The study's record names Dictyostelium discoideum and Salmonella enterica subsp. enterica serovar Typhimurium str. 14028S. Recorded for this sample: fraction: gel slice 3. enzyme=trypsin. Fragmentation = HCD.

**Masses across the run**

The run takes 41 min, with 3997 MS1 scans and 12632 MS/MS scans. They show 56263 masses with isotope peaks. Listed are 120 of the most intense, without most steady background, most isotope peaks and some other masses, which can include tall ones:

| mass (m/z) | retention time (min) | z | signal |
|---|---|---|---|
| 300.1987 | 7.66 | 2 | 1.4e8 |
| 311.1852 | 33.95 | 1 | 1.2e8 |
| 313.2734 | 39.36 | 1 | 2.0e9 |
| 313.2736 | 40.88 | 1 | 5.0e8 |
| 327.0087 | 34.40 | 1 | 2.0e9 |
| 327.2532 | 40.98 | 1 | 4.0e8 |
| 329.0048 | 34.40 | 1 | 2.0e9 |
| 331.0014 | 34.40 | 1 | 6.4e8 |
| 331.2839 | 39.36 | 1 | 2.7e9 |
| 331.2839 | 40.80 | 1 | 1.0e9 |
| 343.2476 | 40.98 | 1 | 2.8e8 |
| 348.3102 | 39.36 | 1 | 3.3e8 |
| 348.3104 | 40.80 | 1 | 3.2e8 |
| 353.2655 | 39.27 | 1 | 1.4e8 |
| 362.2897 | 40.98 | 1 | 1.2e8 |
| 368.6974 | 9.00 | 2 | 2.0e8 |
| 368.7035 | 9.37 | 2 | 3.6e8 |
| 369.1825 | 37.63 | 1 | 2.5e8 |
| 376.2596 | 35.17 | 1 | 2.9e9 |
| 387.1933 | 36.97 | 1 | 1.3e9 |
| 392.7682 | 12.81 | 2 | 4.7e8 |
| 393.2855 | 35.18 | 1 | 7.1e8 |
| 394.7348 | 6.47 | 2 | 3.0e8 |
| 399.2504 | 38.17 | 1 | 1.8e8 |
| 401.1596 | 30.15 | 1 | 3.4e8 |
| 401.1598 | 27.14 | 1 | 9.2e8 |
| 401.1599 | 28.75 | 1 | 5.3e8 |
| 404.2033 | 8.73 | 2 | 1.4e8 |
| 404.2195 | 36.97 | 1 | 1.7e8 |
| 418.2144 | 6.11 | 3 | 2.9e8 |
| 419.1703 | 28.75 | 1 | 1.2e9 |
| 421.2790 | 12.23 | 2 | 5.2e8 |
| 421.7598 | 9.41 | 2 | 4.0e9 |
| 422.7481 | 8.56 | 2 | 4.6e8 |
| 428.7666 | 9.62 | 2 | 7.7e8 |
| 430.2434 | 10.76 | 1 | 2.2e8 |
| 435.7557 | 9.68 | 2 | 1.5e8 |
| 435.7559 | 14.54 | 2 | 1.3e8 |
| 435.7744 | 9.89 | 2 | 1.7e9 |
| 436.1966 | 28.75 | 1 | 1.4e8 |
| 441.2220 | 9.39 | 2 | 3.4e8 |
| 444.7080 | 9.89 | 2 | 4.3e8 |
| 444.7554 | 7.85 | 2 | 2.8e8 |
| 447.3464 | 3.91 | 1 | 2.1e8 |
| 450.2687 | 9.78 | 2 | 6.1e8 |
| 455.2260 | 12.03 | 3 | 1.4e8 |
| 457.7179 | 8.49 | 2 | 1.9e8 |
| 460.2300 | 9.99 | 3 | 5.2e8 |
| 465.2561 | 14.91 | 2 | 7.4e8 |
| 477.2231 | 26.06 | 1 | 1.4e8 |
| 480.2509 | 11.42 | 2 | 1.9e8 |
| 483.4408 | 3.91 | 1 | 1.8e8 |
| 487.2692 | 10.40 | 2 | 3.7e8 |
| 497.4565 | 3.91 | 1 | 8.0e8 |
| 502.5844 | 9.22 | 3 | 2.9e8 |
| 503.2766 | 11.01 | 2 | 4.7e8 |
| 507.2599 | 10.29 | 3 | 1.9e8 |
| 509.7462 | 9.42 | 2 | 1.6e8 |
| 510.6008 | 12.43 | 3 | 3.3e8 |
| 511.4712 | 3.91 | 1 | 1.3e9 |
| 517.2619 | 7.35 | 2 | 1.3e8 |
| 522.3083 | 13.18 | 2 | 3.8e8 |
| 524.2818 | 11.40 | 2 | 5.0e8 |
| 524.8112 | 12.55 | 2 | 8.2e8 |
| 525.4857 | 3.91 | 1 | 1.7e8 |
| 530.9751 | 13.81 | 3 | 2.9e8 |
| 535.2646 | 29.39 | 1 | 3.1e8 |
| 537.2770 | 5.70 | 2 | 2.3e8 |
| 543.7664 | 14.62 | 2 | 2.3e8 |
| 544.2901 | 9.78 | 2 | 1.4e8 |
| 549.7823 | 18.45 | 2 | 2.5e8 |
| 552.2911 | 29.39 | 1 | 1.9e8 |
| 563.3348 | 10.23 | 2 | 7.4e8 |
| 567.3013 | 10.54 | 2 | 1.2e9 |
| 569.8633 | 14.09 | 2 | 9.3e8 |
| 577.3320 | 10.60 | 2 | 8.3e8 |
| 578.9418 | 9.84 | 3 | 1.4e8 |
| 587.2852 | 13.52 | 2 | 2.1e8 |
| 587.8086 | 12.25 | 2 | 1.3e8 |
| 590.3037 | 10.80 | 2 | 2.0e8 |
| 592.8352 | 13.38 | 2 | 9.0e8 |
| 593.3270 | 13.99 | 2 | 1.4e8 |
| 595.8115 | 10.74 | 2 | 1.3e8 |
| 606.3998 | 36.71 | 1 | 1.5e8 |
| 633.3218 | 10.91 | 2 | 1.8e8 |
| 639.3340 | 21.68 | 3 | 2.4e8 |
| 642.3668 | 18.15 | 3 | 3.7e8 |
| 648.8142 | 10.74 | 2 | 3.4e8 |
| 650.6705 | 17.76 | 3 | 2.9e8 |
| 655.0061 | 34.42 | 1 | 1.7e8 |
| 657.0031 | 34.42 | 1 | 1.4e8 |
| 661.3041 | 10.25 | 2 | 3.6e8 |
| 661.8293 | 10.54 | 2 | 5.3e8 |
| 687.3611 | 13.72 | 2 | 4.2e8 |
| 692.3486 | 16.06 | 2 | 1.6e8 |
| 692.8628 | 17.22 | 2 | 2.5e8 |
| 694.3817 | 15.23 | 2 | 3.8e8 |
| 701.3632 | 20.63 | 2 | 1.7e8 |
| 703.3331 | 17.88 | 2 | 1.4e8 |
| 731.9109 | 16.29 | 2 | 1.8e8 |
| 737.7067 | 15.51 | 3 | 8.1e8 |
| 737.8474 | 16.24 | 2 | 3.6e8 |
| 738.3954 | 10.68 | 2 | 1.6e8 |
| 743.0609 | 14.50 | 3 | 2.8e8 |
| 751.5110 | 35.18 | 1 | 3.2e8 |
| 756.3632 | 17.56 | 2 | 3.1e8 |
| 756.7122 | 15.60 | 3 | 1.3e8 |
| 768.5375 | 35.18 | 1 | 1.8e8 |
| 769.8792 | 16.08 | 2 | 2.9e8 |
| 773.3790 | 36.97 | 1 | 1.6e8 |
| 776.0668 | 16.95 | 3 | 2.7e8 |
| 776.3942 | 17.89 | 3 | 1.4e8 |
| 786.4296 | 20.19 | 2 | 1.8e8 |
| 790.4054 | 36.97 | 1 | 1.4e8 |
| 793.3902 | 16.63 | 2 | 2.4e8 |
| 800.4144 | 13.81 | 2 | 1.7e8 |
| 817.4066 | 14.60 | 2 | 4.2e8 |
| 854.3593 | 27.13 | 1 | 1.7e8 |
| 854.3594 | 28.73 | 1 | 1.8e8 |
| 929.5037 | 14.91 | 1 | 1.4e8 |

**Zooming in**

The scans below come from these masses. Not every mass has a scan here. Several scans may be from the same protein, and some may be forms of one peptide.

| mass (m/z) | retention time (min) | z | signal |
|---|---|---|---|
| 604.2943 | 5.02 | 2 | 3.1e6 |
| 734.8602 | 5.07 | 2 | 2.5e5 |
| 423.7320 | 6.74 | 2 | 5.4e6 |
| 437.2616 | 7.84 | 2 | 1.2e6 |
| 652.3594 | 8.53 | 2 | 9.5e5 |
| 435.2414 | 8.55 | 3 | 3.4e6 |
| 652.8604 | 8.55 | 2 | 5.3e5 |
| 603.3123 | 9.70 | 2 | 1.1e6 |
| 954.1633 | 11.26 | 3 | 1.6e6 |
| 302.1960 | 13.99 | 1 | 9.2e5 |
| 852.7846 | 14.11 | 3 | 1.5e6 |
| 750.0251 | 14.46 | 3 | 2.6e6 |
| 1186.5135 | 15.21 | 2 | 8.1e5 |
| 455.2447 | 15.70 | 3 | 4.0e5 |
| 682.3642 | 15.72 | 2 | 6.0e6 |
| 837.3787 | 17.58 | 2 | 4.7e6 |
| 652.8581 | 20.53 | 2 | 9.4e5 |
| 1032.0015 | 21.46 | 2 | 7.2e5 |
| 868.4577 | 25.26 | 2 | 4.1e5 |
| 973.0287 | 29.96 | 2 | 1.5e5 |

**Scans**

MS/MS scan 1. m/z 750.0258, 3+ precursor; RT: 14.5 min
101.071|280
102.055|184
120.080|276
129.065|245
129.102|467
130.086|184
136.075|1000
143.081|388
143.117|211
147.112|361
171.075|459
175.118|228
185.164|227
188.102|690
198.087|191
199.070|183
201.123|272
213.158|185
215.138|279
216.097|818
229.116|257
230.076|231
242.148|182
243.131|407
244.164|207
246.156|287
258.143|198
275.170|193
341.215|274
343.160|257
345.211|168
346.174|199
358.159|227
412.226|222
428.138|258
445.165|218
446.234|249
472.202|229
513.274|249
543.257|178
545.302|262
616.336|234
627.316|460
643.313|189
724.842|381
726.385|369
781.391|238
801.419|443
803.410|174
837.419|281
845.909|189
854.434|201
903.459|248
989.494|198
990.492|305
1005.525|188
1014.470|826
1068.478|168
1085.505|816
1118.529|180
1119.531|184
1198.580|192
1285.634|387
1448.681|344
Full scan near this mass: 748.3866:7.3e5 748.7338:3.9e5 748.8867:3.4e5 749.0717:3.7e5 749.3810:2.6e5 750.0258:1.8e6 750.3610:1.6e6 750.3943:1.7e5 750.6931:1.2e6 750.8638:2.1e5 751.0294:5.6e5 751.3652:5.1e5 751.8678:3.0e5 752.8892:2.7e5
Marked peaks:
Imm-Q: 101.071
Imm-E: 102.055
y1-H2O: 129.102
y1-NH3: 130.086
Imm-Y: 136.075
y1: 147.112
a2: 188.102
b2-H2O: 198.087
b2-NH3: 199.070
int SL: 201.123
int IE-CO: 215.138
b2: 216.097
int DI: 229.116
int ND: 230.076
int IE: 243.131
y2-NH3: 258.143
y2: 275.170
int NDI: 343.160
int DIE: 358.159
y3: 412.226
b4-NH3: 428.138
b4: 445.165
int NDIE: 472.202
y4: 513.274
y9^2+: 543.257
y5: 627.316
y11^2+: 643.313
y12^2+: 724.842
y6: 726.385
y13^2+: 781.391
y7-NH3: 837.419
y14^2+: 845.909
y7: 854.434
y8: 1014.470
y9-NH3: 1068.478
y9: 1085.505
y10: 1198.580
y11: 1285.634
y12: 1448.681
Shortlist: {"NTNDIEIYSLAC[Carbamidomethyl]QVNTHQK": "99%"}
Protein: Tetratricopeptide-like helical domain-containing protein (DDB_G0275075, Q869X1)

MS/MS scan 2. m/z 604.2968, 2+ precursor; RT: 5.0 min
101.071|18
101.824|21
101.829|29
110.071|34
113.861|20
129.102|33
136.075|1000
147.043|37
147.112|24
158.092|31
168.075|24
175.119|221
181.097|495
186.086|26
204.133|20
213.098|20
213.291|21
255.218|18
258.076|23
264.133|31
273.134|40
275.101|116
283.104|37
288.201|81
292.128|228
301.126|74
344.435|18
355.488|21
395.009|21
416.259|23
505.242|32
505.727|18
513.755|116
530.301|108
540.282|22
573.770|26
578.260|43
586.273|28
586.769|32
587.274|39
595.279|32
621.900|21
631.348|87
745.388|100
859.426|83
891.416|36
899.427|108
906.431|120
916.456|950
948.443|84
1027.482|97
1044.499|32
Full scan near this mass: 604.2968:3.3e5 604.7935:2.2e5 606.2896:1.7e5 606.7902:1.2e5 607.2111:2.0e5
Marked peaks:
Imm-Q: 101.071
Imm-Y: 136.075
y1-NH3: 158.092
y1: 175.119
int QG: 186.086
a2: 264.133
b2-NH3: 275.101
y2: 288.201
b2: 292.128
y3: 416.259
y9-H2O^2+: 513.755
y4: 530.301
precursor-H2O^2+: 595.279
y5: 631.348
y6: 745.388
y7: 859.426
y8-NH3: 899.427
y8: 916.456
y9-NH3: 1027.482
y9: 1044.499
Shortlist: {"YQGNNTNQIR": "99%"}
Protein: Uncharacterized protein (DDB_G0281279, Q54U48)

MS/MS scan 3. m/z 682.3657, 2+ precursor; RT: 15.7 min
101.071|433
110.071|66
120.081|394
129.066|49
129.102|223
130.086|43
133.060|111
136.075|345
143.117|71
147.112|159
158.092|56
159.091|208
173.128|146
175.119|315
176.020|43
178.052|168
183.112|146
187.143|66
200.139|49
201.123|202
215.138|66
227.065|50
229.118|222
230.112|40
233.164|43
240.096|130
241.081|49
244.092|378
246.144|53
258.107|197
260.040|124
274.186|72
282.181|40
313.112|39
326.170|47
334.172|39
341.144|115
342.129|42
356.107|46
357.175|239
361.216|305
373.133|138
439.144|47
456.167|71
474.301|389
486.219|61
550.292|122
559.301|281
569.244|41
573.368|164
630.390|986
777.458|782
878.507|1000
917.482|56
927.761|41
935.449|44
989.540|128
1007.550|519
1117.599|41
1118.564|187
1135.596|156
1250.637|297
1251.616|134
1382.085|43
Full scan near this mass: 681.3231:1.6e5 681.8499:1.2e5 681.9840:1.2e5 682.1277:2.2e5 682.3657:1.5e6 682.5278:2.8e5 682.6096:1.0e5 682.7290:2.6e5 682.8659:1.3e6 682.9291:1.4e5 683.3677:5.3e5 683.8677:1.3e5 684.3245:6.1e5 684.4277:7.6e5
Marked peaks:
Imm-Q: 101.071
Imm-F: 120.081
y1-NH3: 158.092
y1: 175.119
a2: 201.123
b2: 229.118
int QE-CO: 230.112
int QE-H2O: 240.096
int DQ: 244.092
int QE: 258.107
y2: 274.186
b3: 357.175
y3: 361.216
int DQE: 373.133
y4: 474.301
b4: 486.219
y10-H2O^2+: 559.301
y5: 573.368
y6: 630.390
y7: 777.458
y8: 878.507
y9-H2O: 989.540
y9: 1007.550
y10-H2O: 1117.599
y10: 1135.596
y11: 1250.637
Shortlist: {"IDQETFGVLSVR": "99%"}
Protein: Uncharacterized protein (DDB_G0281279, Q54U48)

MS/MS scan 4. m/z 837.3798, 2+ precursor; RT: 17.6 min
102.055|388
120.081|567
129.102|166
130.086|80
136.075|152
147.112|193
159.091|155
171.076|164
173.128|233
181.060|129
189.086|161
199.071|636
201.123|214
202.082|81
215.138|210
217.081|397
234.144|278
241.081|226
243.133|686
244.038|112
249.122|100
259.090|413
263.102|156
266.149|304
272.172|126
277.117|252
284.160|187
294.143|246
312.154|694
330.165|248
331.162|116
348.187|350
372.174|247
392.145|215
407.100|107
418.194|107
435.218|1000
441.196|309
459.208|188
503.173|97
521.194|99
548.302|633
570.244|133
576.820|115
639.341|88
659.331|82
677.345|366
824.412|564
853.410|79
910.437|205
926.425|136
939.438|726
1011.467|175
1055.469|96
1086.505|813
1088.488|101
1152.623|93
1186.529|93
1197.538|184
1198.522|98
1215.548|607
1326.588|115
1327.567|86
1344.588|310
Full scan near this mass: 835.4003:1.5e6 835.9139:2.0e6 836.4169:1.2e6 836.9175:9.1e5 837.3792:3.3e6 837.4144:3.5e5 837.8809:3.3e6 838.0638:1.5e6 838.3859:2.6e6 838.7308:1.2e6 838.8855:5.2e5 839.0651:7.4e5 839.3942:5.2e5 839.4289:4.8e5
Marked peaks:
a1: 102.055
Imm-F: 120.081
y1-H2O: 129.102
y1-NH3: 130.086
y1: 147.112
int SL-CO: 173.128
a2: 189.086
b2-H2O: 199.071
int SL: 201.123
int SN: 202.082
int LE-CO: 215.138
b2: 217.081
y2: 234.144
int EE-H2O: 241.081
int LE: 243.133
int EF-CO: 249.122
int EE: 259.090
int FD: 263.102
int EF: 277.117
b3-H2O: 312.154
b3: 330.165
y3-NH3: 331.162
y3: 348.187
int LEE: 372.174
int EFD: 392.145
y4-NH3: 418.194
y4: 435.218
b4-H2O: 441.196
b4: 459.208
y5: 548.302
b5-H2O: 570.244
y6-H2O: 659.331
y6: 677.345
y7: 824.412
y8: 939.438
y9: 1086.505
y10-H2O: 1197.538
y10-NH3: 1198.522
y10: 1215.548
y11-NH3: 1327.567
y11: 1344.588
Shortlist: {"ESLEEFDFELSNSK": "99%"}
Protein: Uncharacterized protein (DDB_G0281279, Q54U48)

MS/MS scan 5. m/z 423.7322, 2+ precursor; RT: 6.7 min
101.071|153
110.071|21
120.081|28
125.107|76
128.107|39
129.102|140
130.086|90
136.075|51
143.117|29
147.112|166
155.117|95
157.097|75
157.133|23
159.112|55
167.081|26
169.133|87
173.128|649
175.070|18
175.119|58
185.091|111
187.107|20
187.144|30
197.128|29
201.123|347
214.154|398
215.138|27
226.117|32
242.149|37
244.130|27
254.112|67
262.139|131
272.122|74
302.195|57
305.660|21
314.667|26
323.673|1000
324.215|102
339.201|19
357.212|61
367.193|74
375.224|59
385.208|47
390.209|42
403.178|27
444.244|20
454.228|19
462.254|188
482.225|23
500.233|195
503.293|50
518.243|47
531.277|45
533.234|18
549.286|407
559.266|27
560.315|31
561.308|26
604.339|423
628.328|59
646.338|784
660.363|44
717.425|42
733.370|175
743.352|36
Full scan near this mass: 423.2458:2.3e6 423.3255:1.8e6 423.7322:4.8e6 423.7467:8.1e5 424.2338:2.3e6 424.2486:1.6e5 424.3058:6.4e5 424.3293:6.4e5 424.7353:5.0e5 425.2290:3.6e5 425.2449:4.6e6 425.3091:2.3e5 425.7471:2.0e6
Marked peaks:
y1-H2O: 129.102
y1-NH3: 130.086
y1: 147.112
int SP-CO: 157.097
int SP-H2O: 167.081
a2: 173.128
int SS: 175.070
int SP: 185.091
b2: 201.123
y2-H2O: 244.130
int SPS-H2O: 254.112
y2: 262.139
int SPS: 272.122
y6-H2O^2+: 314.667
y6^2+: 323.673
y3-H2O: 357.212
y3: 375.224
b4: 385.208
int SSLD: 403.178
y4-H2O: 444.244
b5-H2O: 454.228
y4: 462.254
int PSSLD: 500.233
y5-H2O: 531.277
y5: 549.286
y6-H2O: 628.328
y6: 646.338
y7: 733.370
Shortlist: {"LSPSSLDK": "99%"}
Protein: Tetratricopeptide-like helical domain-containing protein (DDB_G0275075, Q869X1)

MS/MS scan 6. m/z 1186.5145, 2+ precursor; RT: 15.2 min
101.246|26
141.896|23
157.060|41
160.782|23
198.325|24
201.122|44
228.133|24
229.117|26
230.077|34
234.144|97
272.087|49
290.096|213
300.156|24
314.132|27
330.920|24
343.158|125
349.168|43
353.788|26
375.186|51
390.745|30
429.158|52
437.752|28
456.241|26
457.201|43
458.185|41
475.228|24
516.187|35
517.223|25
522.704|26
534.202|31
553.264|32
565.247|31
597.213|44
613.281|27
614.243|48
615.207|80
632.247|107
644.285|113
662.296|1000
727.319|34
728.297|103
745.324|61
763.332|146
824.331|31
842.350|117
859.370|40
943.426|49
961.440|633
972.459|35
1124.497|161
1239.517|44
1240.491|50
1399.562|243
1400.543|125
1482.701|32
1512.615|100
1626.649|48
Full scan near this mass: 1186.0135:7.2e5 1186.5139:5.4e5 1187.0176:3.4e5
Marked peaks:
b2-H2O: 157.060
int DI-CO: 201.122
int IN: 228.133
int DI: 229.117
int ND: 230.077
y2: 234.144
b3-H2O: 272.087
b3: 290.096
int PTD: 314.132
int DIN: 343.158
y3: 349.168
int PTDD: 429.158
int INDL: 456.241
int NDLN: 457.201
int DIND: 458.185
int PTDDS: 516.187
b5: 517.223
y5: 565.247
int PTTPTD: 613.281
b6-H2O: 614.243
b6: 632.247
y6-H2O: 644.285
y6: 662.296
b7-H2O: 727.319
b7-NH3: 728.297
b7: 745.324
y7: 763.332
b8-NH3: 842.350
b8: 859.370
y9-H2O: 943.426
y9: 961.440
b9: 972.459
y10: 1124.497
y11: 1239.517
y12: 1399.562
y13: 1512.615
Shortlist: {"SSDINDLNIC[Carbamidomethyl]DYPTTPTDDSK as its M+1 isotope": "99%"}
Protein: Uncharacterized protein (DDB_G0281279, Q54U48)

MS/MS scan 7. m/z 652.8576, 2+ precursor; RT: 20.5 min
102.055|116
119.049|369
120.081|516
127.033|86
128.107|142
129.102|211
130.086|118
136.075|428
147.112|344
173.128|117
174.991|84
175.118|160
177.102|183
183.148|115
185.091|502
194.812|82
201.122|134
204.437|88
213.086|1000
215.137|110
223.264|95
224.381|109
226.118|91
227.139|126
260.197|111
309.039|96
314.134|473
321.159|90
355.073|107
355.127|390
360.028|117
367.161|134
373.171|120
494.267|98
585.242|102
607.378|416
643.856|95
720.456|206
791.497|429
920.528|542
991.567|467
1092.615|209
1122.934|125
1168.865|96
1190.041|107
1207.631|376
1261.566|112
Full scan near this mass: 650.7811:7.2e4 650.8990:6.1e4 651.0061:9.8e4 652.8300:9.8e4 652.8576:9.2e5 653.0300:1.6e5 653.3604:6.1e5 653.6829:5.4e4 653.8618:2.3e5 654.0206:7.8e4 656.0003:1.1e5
Marked peaks:
Imm-E: 102.055
Imm-F: 120.081
y1-H2O: 129.102
y1-NH3: 130.086
y1: 147.112
int SL-CO: 173.128
a2: 185.091
int SL: 201.122
b2: 213.086
y2: 260.197
b3: 314.134
b4-H2O: 367.161
int TAEA: 373.171
b6: 585.242
y5: 607.378
precursor-H2O^2+: 643.856
y6: 720.456
y7: 791.497
y8: 920.528
y9: 991.567
y10: 1092.615
y11: 1207.631
Shortlist: {"PDTAEAIFSLIK": "99%"}
Protein: Tetratricopeptide-like helical domain-containing protein (DDB_G0275075, Q869X1)

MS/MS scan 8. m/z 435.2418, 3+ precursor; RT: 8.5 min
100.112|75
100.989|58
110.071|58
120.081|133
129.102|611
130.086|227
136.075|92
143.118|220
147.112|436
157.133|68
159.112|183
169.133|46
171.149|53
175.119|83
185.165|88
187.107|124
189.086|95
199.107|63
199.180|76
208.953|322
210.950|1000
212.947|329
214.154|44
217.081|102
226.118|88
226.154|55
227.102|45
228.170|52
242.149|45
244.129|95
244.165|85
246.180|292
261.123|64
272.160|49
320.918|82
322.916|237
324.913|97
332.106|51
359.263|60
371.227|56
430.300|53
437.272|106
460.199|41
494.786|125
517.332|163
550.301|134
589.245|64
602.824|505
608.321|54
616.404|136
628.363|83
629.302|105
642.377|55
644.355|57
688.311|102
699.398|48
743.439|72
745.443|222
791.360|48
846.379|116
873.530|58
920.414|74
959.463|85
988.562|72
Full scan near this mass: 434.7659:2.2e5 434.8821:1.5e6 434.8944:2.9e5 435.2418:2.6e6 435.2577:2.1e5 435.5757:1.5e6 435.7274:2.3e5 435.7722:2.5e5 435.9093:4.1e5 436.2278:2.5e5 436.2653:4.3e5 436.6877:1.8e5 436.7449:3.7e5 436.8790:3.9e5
Marked peaks:
y1-H2O: 129.102
y1-NH3: 130.086
y1: 147.112
a2: 159.112
b2: 187.107
y2-H2O: 228.170
y2: 246.180
int SAI: 272.160
int SED: 332.106
y3: 359.263
int VSAI: 371.227
y4: 430.300
y8^2+: 437.272
int SEDK: 460.199
y9^2+: 494.786
y5: 517.332
y10-H2O^2+: 550.301
y11^2+: 602.824
y6: 616.404
b6: 688.311
y7: 745.443
y8: 873.530
y9: 988.562
Shortlist: {"VSEDKEVSAIVK": "99%"}
Protein: Tetratricopeptide-like helical domain-containing protein (DDB_G0275075, Q869X1)

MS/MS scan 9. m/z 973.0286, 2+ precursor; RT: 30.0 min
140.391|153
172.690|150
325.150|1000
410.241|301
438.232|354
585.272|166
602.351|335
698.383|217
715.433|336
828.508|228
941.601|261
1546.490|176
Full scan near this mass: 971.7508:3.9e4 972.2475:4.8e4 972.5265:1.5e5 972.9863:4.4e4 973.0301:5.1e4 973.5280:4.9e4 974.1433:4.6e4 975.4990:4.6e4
Marked peaks:
b3-NH3: 325.150
b4-NH3: 438.232
b5-NH3: 585.272
y5: 602.351
y6: 715.433
y7: 828.508
y8: 941.601
Shortlist: {"QVNLM[Oxidation]DSAQLILDNLLK as its M+1 isotope": "90%"}
Protein: Tetratricopeptide-like helical domain-containing protein (DDB_G0275075, Q869X1)

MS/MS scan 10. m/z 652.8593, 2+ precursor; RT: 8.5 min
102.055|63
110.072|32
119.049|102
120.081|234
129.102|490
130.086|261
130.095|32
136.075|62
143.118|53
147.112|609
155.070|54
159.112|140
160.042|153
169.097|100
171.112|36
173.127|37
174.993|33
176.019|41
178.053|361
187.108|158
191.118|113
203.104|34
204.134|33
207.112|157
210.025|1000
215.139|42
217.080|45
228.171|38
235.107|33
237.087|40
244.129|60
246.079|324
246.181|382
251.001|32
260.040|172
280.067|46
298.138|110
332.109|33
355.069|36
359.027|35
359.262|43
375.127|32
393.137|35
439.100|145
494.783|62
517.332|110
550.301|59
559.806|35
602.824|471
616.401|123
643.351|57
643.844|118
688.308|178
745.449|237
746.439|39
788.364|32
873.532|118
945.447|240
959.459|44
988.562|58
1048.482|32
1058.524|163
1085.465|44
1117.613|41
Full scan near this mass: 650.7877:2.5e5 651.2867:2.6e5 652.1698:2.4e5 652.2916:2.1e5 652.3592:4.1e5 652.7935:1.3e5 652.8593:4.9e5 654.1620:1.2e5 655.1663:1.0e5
Marked peaks:
Imm-E: 102.055
y1-H2O: 129.102
y1-NH3: 130.086
y1: 147.112
a2: 159.112
b2-H2O: 169.097
b2: 187.108
int SE: 217.080
y2-H2O: 228.171
int DK: 244.129
y2: 246.181
b3-H2O: 298.138
int SED: 332.109
y3: 359.262
y9^2+: 494.783
y5: 517.332
y10-H2O^2+: 550.301
y11^2+: 602.824
y6: 616.401
precursor-H2O^2+: 643.351
precursor-NH3^2+: 643.844
b6: 688.308
y7: 745.449
y8: 873.532
b9: 945.447
y9: 988.562
b10: 1058.524
y10: 1117.613
Shortlist: {"VSEDKEVSAIVK as its M+1 isotope": "99%"}
Protein: Tetratricopeptide-like helical domain-containing protein (DDB_G0275075, Q869X1)

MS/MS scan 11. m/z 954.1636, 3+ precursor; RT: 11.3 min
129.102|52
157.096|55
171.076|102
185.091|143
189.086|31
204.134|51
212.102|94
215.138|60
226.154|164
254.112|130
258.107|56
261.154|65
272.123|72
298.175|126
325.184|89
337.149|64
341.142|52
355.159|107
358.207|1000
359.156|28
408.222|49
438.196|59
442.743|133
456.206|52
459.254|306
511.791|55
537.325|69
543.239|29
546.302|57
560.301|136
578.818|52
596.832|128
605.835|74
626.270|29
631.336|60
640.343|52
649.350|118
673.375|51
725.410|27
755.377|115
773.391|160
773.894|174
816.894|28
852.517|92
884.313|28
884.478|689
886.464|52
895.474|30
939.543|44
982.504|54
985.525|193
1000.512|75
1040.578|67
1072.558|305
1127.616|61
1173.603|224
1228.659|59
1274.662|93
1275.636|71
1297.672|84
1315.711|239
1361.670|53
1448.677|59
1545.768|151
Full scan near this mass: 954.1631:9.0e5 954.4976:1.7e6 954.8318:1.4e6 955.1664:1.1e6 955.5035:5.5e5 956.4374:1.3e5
Marked peaks:
y1-H2O: 129.102
int SP-CO: 157.096
int ST-H2O: 171.076
int SP: 185.091
int ST: 189.086
y2: 204.134
int PN: 212.102
b2: 215.138
int PK: 226.154
int SPS-H2O: 254.112
y3: 261.154
int SPS: 272.123
b3-H2O: 298.175
int PNL: 325.184
y4: 358.207
int SPSS: 359.156
y9^2+: 442.743
y5: 459.254
b10-H2O^2+: 511.791
y6: 560.301
b12-H2O^2+: 605.835
b13-H2O^2+: 649.350
y7: 673.375
y16^2+: 773.391
y16^2+ iso1: 773.894
y17^2+: 816.894
b8: 852.517
y9: 884.478
b9: 939.543
y10: 985.525
y11: 1072.558
b11: 1127.616
y12: 1173.603
b12: 1228.659
y13: 1274.662
b13: 1315.711
y14: 1361.670
y16: 1545.768
Shortlist: {"LTTPKPTISTSTSPSSTTSTPNLTTPGGK": "99%"}
Protein: Uncharacterized protein (DDB_G0281279, Q54U48)

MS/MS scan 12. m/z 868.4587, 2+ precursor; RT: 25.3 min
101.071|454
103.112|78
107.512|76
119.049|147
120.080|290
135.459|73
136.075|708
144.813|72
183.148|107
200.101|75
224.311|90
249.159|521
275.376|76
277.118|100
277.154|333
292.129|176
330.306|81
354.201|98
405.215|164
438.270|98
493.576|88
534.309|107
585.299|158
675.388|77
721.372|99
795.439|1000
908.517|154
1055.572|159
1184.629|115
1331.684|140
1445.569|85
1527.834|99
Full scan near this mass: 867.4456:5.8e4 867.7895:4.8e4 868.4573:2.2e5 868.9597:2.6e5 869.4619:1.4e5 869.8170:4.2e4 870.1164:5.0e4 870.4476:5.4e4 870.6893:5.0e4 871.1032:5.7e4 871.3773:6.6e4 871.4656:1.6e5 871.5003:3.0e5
Marked peaks:
Imm-Q: 101.071
Imm-F: 120.080
Imm-Y: 136.075
a2: 249.159
int FE: 277.118
b2: 277.154
int YQ: 292.129
b3: 405.215
y5: 585.299
y12-H2O^2+: 721.372
y7: 795.439
y8: 908.517
y9: 1055.572
y10: 1184.629
y11: 1331.684
Shortlist: {"IYQFEFLPIGFFSK": "99%"}
Protein: Probable serine/threonine-protein kinase roco5 (roco5, Q1ZXD6)

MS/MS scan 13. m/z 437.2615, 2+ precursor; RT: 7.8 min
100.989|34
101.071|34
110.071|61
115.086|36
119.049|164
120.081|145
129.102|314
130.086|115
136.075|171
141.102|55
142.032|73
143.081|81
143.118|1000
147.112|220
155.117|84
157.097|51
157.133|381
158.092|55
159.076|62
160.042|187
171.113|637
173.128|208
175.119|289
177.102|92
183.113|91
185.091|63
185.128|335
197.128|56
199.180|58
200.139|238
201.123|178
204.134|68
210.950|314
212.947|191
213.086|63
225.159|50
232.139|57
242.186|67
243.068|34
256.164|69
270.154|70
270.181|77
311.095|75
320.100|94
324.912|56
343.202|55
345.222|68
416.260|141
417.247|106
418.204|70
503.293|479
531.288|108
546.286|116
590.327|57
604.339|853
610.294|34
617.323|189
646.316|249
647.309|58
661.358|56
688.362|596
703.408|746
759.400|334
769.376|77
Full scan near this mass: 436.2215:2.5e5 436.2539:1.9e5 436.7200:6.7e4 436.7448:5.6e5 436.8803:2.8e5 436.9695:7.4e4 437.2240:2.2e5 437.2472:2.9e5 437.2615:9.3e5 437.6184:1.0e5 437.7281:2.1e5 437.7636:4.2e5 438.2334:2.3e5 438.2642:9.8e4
Marked peaks:
a2: 143.118
int AL-CO: 157.133
y1-NH3: 158.092
int SA: 159.076
b2: 171.113
int VT-CO: 173.128
y1: 175.119
int VT-H2O: 183.113
int AL: 185.128
int VT: 201.123
y2: 232.139
a3: 242.186
b3: 270.181
y7-H2O^2+: 343.202
y3: 345.222
y4: 416.260
y5: 503.293
y6: 604.339
y7: 703.408
Shortlist: {"AVVTSALGR": "99%"}
Protein: Probable serine/threonine-protein kinase roco5 (roco5, Q1ZXD6)

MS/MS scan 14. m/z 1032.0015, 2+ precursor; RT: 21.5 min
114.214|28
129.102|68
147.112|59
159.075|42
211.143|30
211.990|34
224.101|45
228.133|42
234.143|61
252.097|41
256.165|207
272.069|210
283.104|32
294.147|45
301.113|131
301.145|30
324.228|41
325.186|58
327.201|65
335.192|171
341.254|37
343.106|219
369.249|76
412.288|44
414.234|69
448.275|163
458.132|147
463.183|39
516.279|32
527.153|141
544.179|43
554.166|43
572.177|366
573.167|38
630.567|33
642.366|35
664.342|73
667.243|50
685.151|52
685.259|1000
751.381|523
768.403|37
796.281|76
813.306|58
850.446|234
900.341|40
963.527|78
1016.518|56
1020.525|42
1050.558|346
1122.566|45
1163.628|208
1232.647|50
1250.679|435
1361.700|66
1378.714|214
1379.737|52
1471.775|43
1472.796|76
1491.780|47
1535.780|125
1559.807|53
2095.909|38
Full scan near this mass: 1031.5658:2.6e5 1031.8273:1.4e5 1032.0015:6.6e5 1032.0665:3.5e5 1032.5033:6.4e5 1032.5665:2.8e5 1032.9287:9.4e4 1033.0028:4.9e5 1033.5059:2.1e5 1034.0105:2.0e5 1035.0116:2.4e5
Marked peaks:
y1-H2O: 129.102
y1: 147.112
int NL: 228.133
y2: 234.143
b2: 272.069
int ADN: 301.113
y3: 335.192
b3: 343.106
y4: 448.275
b4: 458.132
a5: 544.179
b5-H2O: 554.166
b5: 572.177
y6: 664.342
b6-H2O: 667.243
b6: 685.259
y7: 751.381
b7-NH3: 796.281
b7: 813.306
y8: 850.446
b8: 900.341
y9: 963.527
y10: 1050.558
y12: 1250.679
y13-NH3: 1361.700
Shortlist: {"[Gln->pyro-Glu]-QC[Carbamidomethyl]ADNLQSLSLVSSELTSK": "99%"}
Protein: Tetratricopeptide-like helical domain-containing protein (DDB_G0275075, Q869X1)

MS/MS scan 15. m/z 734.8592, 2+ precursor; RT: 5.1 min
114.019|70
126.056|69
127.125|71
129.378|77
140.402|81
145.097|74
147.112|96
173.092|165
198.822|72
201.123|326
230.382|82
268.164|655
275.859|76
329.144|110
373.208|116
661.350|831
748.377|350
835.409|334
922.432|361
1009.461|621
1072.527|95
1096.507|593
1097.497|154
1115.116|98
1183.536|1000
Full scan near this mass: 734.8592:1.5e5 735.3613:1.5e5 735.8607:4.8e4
Marked peaks:
a2: 145.097
y1: 147.112
b2: 173.092
int IS: 201.123
b3-H2O: 268.164
b4: 373.208
y6: 661.350
y7: 748.377
y8: 835.409
y9: 922.432
y10: 1009.461
y11: 1096.507
y12: 1183.536
Shortlist: {"ATISSSSSSPSTTQK": "99%"}
Protein: Probable serine/threonine-protein kinase roco5 (roco5, Q1ZXD6)

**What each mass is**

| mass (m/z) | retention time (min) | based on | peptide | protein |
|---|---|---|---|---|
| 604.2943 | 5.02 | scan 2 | YQGNNTNQIR | Uncharacterized protein (Q54U48) |
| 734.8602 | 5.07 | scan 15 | ATISSSSSSPSTTQK | roco5 |
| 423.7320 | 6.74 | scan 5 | LSPSSLDK | Tetratricopeptide-like helical domain-containing protein (Q869X1) |
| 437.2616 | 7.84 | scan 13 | AVVTSALGR | roco5 |
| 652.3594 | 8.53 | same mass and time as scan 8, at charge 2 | VSEDKEVSAIVK | Tetratricopeptide-like helical domain-containing protein (Q869X1) |
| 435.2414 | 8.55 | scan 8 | VSEDKEVSAIVK | Tetratricopeptide-like helical domain-containing protein (Q869X1) |
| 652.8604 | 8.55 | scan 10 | VSEDKEVSAIVK as its M+1 isotope | Tetratricopeptide-like helical domain-containing protein (Q869X1) |
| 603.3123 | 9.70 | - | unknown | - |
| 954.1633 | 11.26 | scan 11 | LTTPKPTISTSTSPSSTTSTPNLTTPGGK | Uncharacterized protein (Q54U48) |
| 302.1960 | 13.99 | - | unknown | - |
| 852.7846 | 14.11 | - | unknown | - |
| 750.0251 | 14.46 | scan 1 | NTNDIEIYSLAC[Carbamidomethyl]QVNTHQK | Tetratricopeptide-like helical domain-containing protein (Q869X1) |
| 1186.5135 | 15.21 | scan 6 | SSDINDLNIC[Carbamidomethyl]DYPTTPTDDSK as its M+1 isotope | Uncharacterized protein (Q54U48) |
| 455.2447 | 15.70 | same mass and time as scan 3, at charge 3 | IDQETFGVLSVR | Uncharacterized protein (Q54U48) |
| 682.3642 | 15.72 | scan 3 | IDQETFGVLSVR | Uncharacterized protein (Q54U48) |
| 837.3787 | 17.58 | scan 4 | ESLEEFDFELSNSK | Uncharacterized protein (Q54U48) |
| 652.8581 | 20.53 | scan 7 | PDTAEAIFSLIK | Tetratricopeptide-like helical domain-containing protein (Q869X1) |
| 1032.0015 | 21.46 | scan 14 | [Gln->pyro-Glu]-QC[Carbamidomethyl]ADNLQSLSLVSSELTSK | Tetratricopeptide-like helical domain-containing protein (Q869X1) |
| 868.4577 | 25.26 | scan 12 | IYQFEFLPIGFFSK | roco5 |
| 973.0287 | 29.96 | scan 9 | QVNLM[Oxidation]DSAQLILDNLLK as its M+1 isotope | Tetratricopeptide-like helical domain-containing protein (Q869X1) |

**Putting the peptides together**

- Scans 1, 5, 7, 8, 9, 10 and 14: 6 peptides of Tetratricopeptide-like helical domain-containing protein (DDB_G0275075, Q869X1). These scans cover residues 464-475, 627-662, 695-706, 752-759 and 775-793 of its 814 residues.
- Scans 2, 3, 4, 6 and 11: 5 peptides of Uncharacterized protein (DDB_G0281279, Q54U48). These scans cover residues 67-116, 434-443, 519-532 and 622-633 of its 678 residues.
- Scans 12, 13 and 15: 3 peptides of Probable serine/threonine-protein kinase roco5 (roco5, Q1ZXD6). These scans cover residues 1607-1621, 1757-1770 and 2328-2336 of its 2800 residues.